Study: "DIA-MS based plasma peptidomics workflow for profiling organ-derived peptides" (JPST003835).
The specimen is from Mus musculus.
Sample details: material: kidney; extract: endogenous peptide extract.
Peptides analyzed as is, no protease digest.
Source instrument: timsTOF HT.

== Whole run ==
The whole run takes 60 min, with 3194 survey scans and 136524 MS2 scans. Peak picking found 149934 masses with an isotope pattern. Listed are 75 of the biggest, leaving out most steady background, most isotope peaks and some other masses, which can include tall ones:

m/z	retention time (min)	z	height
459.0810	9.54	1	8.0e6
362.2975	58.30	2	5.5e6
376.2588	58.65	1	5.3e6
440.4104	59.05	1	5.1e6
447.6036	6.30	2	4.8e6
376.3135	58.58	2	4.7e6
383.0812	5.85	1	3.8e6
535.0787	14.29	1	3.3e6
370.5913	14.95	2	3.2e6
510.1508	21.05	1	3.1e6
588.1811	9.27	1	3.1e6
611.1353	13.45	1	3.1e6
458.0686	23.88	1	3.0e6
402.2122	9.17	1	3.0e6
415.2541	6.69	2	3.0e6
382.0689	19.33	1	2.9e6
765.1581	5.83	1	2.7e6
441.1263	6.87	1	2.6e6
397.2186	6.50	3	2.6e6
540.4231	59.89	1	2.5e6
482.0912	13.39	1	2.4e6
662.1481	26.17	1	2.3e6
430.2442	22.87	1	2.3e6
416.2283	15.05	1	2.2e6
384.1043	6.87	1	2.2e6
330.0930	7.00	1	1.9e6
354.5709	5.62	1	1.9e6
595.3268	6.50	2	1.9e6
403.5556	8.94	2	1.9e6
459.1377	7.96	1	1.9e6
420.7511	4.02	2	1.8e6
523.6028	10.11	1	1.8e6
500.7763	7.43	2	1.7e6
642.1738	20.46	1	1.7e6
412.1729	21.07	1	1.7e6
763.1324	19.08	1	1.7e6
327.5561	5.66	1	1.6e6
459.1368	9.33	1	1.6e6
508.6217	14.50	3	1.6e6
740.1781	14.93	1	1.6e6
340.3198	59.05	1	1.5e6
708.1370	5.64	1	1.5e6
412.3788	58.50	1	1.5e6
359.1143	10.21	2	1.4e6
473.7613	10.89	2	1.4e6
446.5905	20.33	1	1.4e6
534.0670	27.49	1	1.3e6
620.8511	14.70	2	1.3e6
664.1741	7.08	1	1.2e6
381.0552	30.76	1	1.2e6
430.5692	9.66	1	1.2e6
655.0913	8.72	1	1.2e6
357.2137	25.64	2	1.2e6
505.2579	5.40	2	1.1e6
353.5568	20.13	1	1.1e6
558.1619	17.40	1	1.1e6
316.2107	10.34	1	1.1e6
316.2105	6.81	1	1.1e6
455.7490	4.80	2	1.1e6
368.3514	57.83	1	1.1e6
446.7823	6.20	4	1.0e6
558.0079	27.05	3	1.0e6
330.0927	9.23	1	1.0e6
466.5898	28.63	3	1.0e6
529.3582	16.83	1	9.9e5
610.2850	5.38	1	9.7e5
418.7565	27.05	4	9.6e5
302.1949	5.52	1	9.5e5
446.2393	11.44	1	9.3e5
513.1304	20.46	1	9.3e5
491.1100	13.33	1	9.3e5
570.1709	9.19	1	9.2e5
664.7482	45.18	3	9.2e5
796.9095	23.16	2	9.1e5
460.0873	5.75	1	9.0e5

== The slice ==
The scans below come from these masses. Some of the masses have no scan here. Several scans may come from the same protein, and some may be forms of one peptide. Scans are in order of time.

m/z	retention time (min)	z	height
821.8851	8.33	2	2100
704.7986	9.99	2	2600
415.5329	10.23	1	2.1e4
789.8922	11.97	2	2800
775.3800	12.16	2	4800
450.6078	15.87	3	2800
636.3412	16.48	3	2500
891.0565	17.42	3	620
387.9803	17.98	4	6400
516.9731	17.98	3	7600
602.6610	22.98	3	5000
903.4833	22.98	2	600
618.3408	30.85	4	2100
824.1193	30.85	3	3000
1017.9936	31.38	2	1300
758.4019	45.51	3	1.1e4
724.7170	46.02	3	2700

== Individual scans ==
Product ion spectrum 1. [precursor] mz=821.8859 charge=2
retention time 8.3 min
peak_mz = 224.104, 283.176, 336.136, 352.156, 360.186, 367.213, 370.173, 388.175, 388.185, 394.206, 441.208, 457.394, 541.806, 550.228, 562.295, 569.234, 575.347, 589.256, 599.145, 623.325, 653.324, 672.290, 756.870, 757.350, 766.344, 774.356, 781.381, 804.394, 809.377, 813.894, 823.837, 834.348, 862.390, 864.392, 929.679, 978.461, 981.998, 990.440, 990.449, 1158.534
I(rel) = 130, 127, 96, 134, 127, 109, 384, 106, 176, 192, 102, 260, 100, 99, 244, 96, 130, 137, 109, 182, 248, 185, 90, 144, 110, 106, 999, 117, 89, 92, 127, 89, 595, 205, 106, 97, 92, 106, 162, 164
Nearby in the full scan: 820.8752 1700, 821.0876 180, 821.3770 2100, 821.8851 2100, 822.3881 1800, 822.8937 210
Call: GTTQPPAQPASQGSGSTA (low, 60%)
Source protein: TSC22 domain family protein 1 (Tsc22d1, P62500), if the peptide is right
Fragment assignments:
y10 862.39
y11 990.45
y13 1158.53
b4 388.19
b7 653.32
b8 781.38
y7-H2O 589.26
b4-H2O 370.17
a4 360.19
QPPA internal 394.21
PASQG internal 441.21
PPAQPA internal 562.30

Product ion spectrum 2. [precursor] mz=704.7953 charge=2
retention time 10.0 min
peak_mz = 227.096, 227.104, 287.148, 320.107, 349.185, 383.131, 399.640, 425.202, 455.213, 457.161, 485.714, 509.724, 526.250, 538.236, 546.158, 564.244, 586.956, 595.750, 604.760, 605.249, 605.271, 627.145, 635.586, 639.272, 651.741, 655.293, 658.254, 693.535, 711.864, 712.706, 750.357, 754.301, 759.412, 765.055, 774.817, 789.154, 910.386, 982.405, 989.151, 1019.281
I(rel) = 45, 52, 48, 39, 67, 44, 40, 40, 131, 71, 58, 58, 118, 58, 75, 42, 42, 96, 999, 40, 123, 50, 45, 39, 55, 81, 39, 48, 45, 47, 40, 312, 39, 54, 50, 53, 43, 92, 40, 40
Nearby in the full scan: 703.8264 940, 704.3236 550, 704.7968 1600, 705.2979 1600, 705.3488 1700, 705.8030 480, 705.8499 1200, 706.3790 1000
Call: AEPEVEPEAHEGD (high, 99%)
Source protein: Hepatoma-derived growth factor (Hdgf, P51859)
Fragment assignments:
y3 320.11
y4 457.16
y7 754.30
y9 982.41
y11++ 604.76
b5 526.25
b6 655.29
y11-H2O++ 595.75
EP internal 227.10
EPEV internal 455.21
PEAHE internal 564.24

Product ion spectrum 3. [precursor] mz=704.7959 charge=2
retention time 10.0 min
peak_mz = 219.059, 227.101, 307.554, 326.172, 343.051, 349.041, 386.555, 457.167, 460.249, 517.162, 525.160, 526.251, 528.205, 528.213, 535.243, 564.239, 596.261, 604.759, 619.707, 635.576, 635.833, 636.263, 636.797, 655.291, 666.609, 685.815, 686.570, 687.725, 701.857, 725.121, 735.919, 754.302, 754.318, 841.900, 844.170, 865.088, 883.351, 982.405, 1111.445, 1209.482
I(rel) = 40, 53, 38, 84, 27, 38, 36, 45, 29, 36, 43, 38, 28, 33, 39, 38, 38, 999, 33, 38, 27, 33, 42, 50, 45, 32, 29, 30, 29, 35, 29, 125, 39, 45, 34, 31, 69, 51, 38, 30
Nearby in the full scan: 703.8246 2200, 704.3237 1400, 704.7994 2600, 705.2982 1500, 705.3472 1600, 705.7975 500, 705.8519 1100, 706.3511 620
The same precursor as scan 2 and at about the same time. Recurring here: scan 2's b5, b6, y4, y7, y9 and y11++.
Call: AEPEVEPEAHEGD (high, 99%)
Source protein: Hepatoma-derived growth factor (Hdgf, P51859)
Fragment assignments:
y4 457.17
y5 528.21
y7 754.30
y8 883.35
y9 982.41
y10 1111.45
y11++ 604.76
b5 526.25
b6 655.29
EP internal 227.10
PEV internal 326.17
PEAHE internal 564.24

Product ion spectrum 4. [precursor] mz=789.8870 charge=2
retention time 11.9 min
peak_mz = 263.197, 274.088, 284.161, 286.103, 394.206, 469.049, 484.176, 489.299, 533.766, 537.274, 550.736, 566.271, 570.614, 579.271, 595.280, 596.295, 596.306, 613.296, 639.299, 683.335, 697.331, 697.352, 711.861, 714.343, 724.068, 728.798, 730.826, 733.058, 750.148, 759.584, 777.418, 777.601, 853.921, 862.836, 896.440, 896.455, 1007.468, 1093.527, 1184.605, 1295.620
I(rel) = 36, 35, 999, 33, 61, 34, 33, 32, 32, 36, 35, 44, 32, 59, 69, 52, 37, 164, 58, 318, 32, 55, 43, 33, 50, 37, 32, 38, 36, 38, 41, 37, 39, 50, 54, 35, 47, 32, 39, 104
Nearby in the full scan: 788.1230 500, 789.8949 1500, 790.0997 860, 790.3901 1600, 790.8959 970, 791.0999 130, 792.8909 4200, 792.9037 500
Call: SPPATTQPQGTTQPPA (low, 60%)
Source protein: TSC22 domain family protein 1 (Tsc22d1, P62500), if the peptide is right
Fragment assignments:
y3 284.16
y9 896.46
b7 683.34
b13 1295.62
y4-H2O 394.21
y6-H2O 596.31
y10-NH3 1007.47
b6-H2O 537.27
PQGTTQ internal 613.30

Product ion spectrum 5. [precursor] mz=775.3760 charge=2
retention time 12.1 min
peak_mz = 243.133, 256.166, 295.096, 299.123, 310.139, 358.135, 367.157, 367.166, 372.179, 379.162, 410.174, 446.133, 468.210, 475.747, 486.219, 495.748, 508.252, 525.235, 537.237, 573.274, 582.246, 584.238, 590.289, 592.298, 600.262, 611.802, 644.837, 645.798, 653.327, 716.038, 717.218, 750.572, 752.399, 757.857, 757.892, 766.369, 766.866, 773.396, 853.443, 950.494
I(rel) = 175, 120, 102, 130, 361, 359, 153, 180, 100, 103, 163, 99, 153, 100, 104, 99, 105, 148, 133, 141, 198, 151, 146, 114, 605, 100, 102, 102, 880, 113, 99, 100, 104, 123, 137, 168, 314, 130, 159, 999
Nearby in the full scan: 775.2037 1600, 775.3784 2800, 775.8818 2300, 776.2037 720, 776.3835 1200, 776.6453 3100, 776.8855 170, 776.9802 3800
Call: EIENNPTVKASGYQ (high, 99%)
Source protein: Hepatoma-derived growth factor (Hdgf, P51859)
Fragment assignments:
y2 310.14
y3 367.17
y5 525.24
y6 653.33
y7 752.40
y8 853.44
y9 950.49
y9++ 475.75
b2 243.13
b3 372.18
b4 486.22
b5 600.26
b11++ 592.30
y12-NH3++ 645.80
b4-H2O 468.21
b5-H2O 582.25
b12-H2O++ 611.80
precursor-H2O++ 766.37
precursor-NH3++ 766.87
ENN internal 358.14
ASGY internal 379.16

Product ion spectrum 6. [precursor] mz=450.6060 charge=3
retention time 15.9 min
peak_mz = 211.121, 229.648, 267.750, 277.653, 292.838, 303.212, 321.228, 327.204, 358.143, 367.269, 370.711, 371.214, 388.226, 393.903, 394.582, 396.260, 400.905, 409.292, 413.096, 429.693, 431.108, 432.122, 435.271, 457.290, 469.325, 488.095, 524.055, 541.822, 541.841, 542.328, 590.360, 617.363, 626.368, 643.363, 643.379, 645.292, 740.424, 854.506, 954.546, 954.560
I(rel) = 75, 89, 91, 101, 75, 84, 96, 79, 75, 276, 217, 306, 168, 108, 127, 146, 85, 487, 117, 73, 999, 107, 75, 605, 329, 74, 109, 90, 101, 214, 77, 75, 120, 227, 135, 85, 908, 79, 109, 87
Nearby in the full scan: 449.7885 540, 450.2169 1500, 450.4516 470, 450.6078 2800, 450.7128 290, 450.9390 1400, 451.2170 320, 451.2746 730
Call: VAPKTLPWGPKR (high, 99%)
Source protein: Vigilin (Hdlbp, Q8VDJ3)
Fragment assignments:
y2 303.21
y4 457.29
y5 643.36
y6 740.42
y6++ 370.71
y8 954.55
y9++ 541.82
y10++ 590.36
y10+++ 393.90
b4 396.26
y11-NH3++ 617.36

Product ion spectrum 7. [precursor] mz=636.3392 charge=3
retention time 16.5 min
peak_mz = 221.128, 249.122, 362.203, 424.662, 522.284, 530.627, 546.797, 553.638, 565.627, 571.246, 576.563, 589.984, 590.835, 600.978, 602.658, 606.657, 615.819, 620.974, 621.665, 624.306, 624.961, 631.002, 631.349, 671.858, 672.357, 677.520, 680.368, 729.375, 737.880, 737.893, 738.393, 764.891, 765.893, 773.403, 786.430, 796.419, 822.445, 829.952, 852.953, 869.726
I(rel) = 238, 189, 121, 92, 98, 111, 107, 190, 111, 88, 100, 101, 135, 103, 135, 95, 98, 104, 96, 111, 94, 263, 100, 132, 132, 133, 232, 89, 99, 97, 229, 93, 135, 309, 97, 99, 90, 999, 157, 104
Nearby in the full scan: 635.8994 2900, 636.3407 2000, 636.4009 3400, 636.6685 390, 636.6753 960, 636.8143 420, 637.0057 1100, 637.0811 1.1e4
Call: TFIADHIRHHAKYLNA (fairly high, 90%)
Source protein: S-formylglutathione hydrolase (Esd, Q9R0P3)
Fragment assignments:
y11++ 680.37
y12++ 737.89
y13++ 773.40
y14++ 829.95
y15+++ 602.66
b2 249.12
b3 362.20
y9-NH3++ 546.80
y11-NH3++ 671.86
y12-NH3++ 729.38
y13-NH3++ 764.89
a2 221.13
y11-NH3++ M+1 672.36

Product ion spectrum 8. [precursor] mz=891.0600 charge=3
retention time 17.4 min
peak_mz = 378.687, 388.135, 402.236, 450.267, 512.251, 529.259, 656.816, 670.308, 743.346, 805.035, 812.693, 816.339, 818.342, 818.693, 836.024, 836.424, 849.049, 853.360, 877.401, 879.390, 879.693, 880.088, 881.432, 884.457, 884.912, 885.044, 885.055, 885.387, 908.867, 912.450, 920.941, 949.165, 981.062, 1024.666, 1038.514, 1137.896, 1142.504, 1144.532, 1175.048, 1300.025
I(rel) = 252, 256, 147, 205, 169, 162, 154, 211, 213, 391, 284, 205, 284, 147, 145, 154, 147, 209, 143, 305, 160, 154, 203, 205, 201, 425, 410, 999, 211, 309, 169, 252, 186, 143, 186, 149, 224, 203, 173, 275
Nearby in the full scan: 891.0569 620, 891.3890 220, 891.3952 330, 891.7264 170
Call: EEEGEEEAAKEEAEAQGVRDHESL (fairly high, 90%)
Source protein: Hepatoma-derived growth factor (Hdgf, P51859)
Fragment assignments:
y6++ 378.69
y8 912.45
y16++ 884.91
y21++ 1142.50
b3 388.14
b15++ 816.34
b17++ 908.87
y9-NH3++ 512.25
precursor-H2O+++ 885.06
precursor-NH3+++ 885.39

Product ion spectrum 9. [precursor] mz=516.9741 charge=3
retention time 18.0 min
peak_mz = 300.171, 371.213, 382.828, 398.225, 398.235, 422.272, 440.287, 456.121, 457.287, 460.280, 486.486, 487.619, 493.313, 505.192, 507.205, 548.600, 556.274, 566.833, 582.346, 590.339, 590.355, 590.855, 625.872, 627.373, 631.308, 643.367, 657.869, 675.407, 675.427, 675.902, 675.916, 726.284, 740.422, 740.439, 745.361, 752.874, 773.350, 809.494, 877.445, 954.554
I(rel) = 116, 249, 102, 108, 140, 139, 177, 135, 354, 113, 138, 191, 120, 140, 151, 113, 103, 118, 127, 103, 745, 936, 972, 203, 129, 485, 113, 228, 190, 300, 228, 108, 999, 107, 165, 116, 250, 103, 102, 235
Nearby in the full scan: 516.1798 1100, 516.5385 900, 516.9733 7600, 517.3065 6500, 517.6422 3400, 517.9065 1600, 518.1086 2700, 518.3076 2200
Relative to scan 6, this peptide measures about 199.10 Da heavier. The peaks in common include scan 6's y4, y5, y6, y8 and y10++.
Call: AQVAPKTLPWGPKR (high, 99%)
Source protein: Vigilin (Hdlbp, Q8VDJ3)
Fragment assignments:
y4 457.29
y5 643.37
y6 740.42
y8 954.55
y10++ 590.36
y11++ 625.87
y12++ 675.41
b8 809.49
PKTL internal 440.29
y10++ M+1 590.86

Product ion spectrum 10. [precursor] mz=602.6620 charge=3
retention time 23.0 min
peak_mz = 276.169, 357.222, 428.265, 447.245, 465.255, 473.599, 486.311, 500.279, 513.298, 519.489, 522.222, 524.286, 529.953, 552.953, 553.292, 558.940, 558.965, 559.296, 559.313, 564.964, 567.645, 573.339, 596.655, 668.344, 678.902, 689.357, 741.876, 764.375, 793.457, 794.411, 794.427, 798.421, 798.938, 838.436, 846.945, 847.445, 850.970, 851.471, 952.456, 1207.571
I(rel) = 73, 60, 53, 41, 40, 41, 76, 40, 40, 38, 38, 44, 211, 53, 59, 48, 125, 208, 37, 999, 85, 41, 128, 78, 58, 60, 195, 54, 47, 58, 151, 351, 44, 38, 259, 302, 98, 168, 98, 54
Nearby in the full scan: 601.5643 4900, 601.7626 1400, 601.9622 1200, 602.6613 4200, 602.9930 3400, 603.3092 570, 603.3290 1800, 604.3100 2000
Call: LPLFKPSASTSKVTAGDS (high, 99%)
Source protein: Electrogenic aspartate/glutamate antiporter SLC25A13, mitochondrial (Slc25a13, Q9QXX4)
Fragment assignments:
y8 764.38
y10 952.46
y13 1207.57
y14++ 668.34
y15++ 741.88
y16++ 798.42
y17++ 846.95
y17+++ 564.96
b13++ 678.90
b16++ 793.46
b17++ 850.97
y17-NH3++ 838.44
precursor-H2O+++ 596.66
PLFK internal 486.31
y17++ M+1 847.45
b17++ M+1 851.47

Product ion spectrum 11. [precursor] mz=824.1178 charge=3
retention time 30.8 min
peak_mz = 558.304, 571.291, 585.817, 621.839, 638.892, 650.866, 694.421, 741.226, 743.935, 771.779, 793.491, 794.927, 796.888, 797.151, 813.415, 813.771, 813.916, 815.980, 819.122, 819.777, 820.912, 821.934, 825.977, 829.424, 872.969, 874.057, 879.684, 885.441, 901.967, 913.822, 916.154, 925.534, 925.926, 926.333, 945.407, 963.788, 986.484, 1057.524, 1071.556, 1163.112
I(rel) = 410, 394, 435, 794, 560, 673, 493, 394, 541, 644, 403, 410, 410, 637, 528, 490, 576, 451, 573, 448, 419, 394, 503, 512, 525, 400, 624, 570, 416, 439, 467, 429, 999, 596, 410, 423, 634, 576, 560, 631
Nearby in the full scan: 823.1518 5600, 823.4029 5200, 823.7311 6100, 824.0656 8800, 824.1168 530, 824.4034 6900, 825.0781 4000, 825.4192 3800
Call: KTVPKTVDNFVALATGEKGFGYK (fairly high, 90%)
Source protein: Peptidyl-prolyl cis-trans isomerase B (Ppib, P24369)
Fragment assignments:
y5 571.29
y8 885.44
y9 986.48
y10 1057.52
y11++ 585.82
y20++ 1071.56
b12++ 650.87
y22-NH3++ 1163.11

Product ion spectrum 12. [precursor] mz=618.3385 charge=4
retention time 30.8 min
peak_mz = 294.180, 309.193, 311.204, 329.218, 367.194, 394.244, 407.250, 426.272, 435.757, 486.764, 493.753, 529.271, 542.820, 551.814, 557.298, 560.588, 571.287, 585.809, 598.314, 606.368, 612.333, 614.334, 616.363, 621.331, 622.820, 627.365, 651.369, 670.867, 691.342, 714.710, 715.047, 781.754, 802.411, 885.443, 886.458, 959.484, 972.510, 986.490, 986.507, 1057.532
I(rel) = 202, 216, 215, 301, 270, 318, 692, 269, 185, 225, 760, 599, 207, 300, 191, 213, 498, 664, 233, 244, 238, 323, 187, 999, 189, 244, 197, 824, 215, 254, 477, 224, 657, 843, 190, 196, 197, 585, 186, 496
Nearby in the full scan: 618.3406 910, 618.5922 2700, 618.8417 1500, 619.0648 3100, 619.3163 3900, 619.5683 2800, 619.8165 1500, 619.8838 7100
The same neutral mass as scan 11, in a different charge state and at about the same time. Shared peaks include that scan's y5, y8, y9, y10 and y11++.
Call: KTVPKTVDNFVALATGEKGFGYK (fairly high, 90%)
Source protein: Peptidyl-prolyl cis-trans isomerase B (Ppib, P24369)
Fragment assignments:
y3 367.19
y5 571.29
y8 885.44
y9 986.49
y9++ 493.75
y10 1057.53
y10++ 529.27
y11++ 585.81
y12++ 621.33
y13++ 670.87
y20+++ 714.71
b3 329.22
b4 426.27
y12-H2O++ 612.33
b3-H2O 311.20
b10-NH3++ 557.30
y20+++ M+1 715.05

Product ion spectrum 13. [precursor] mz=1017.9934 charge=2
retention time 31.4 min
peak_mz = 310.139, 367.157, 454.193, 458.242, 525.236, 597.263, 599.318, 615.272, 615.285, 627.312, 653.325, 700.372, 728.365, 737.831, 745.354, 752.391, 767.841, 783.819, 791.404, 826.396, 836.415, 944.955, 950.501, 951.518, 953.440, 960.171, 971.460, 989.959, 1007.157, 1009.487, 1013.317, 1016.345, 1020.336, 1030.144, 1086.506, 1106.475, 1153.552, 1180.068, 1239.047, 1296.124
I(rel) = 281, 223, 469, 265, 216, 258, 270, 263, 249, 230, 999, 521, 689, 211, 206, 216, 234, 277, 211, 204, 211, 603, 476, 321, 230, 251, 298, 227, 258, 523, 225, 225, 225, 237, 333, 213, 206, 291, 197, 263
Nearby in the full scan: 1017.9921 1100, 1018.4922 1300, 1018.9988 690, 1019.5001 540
Relative to scan 5, this peptide measures about 485.23 Da heavier. Shared peaks include that scan's y2, y3, y5, y6, y7 and y9. Shifted by that mass: scan 5's b2 to 728.37 (b6 here), b4 to 971.46 (b8 here).
Call: EGLWEIENNPTVKASGYQ (high, 99%)
Source protein: Hepatoma-derived growth factor (Hdgf, P51859)
Fragment assignments:
y2 310.14
y3 367.16
y4 454.19
y5 525.24
y6 653.33
y7 752.39
y9 950.50
b5 615.27
b6 728.37
b8 971.46
b14++ 791.40
b17++ 944.96
y8-NH3 836.42
b5-H2O 597.26
b8-H2O 953.44
b15-NH3++ 826.40
precursor-NH3++ 1009.49

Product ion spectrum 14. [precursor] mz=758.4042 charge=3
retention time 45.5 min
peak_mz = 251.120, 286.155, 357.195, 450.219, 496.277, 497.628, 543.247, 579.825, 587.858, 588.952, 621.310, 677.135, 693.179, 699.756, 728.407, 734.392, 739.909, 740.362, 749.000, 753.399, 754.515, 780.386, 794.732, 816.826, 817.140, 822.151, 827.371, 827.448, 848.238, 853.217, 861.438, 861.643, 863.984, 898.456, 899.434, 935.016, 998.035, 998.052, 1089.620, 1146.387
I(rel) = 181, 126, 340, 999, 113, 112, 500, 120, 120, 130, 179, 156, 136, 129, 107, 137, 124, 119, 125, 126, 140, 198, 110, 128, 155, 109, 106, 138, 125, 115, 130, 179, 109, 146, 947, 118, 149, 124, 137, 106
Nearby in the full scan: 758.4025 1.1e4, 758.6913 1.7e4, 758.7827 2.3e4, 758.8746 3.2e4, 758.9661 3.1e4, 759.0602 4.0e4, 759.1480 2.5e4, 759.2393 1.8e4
Call: MFQTLIQKVWVPMKPYYT (fairly high, 90%)
Source protein: ATP synthase F(0) complex subunit j, mitochondrial (Atp5mj, P56379)
Fragment assignments:
y4 543.25
y7 899.43
y7++ 450.22
y16++ 998.04
b5 621.31
b6 734.39
b9 1089.62
a2 251.12
VW internal 286.16
PMK internal 357.20

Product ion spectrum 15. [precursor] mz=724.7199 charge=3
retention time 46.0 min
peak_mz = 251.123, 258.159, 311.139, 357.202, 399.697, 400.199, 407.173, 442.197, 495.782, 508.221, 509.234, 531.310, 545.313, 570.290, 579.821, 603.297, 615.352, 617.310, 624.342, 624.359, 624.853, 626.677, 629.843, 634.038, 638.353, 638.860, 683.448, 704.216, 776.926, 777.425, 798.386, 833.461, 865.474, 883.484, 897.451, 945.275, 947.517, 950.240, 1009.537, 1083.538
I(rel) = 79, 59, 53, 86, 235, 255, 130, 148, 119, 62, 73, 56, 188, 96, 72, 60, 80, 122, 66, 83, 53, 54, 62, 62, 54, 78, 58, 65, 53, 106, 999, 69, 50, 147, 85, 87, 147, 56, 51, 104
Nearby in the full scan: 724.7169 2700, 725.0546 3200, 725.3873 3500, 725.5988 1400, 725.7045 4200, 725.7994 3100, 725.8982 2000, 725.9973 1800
Compared with scan 14, the neutral mass is about 101.05 Da lighter. Moved by the same mass, divided by the ion's charge: scan 14's y4 to 442.20 (y3 here), y7 to 798.39 (y6 here), y7++ to 399.70 (y6++ here), y16++ to 947.52 (y15++ here).
Call: MFQTLIQKVWVPMKPYY (high, 99%)
Source protein: ATP synthase F(0) complex subunit j, mitochondrial (Atp5mj, P56379)
Fragment assignments:
y3 442.20
y4 570.29
y6 798.39
y6++ 399.70
y7 897.45
y8 1083.54
y14++ 883.48
y15++ 947.52
b3 407.17
b4 508.22
b8++ 495.78
b9++ 545.31
b10++ 638.35
b5-H2O 603.30
b10-NH3++ 629.84
a2 251.12
PMKPY internal 617.31
b10++ M+1 638.86

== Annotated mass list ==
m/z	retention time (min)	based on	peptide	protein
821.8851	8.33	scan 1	GTTQPPAQPASQGSGSTA (uncertain)	Tsc22d1, if the peptide is right
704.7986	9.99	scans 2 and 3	AEPEVEPEAHEGD	Hdgf
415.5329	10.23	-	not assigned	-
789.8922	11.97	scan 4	SPPATTQPQGTTQPPA (uncertain)	Tsc22d1, if the peptide is right
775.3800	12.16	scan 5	EIENNPTVKASGYQ	Hdgf
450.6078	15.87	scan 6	VAPKTLPWGPKR	Hdlbp
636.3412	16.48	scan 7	TFIADHIRHHAKYLNA	Esd
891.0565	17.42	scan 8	EEEGEEEAAKEEAEAQGVRDHESL	Hdgf
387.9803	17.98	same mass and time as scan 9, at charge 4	AQVAPKTLPWGPKR	Hdlbp
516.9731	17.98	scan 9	AQVAPKTLPWGPKR	Hdlbp
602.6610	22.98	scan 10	LPLFKPSASTSKVTAGDS	Slc25a13
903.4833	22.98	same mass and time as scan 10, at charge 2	LPLFKPSASTSKVTAGDS	Slc25a13
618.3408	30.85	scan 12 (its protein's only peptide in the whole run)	KTVPKTVDNFVALATGEKGFGYK	Ppib (rests on one peptide)
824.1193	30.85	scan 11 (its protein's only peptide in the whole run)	KTVPKTVDNFVALATGEKGFGYK	Ppib (rests on one peptide)
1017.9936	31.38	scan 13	EGLWEIENNPTVKASGYQ	Hdgf
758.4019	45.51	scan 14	MFQTLIQKVWVPMKPYYT	Atp5mj
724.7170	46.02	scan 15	MFQTLIQKVWVPMKPYY	Atp5mj

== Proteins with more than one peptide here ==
- Scans 2, 3, 5, 8 and 13: 4 peptides of Hepatoma-derived growth factor (Hdgf, P51859). These scans cover residues 84-101, 110-122 and 214-237 of its 237 residues.
- Scans 6 and 9: 2 peptides of Vigilin (Hdlbp, Q8VDJ3). These scans cover residues 1255-1268 of its 1268 residues.
- Scans 14 and 15: 2 peptides of ATP synthase F(0) complex subunit j, mitochondrial (Atp5mj, P56379). These scans cover residues 1-18 of its 58 residues.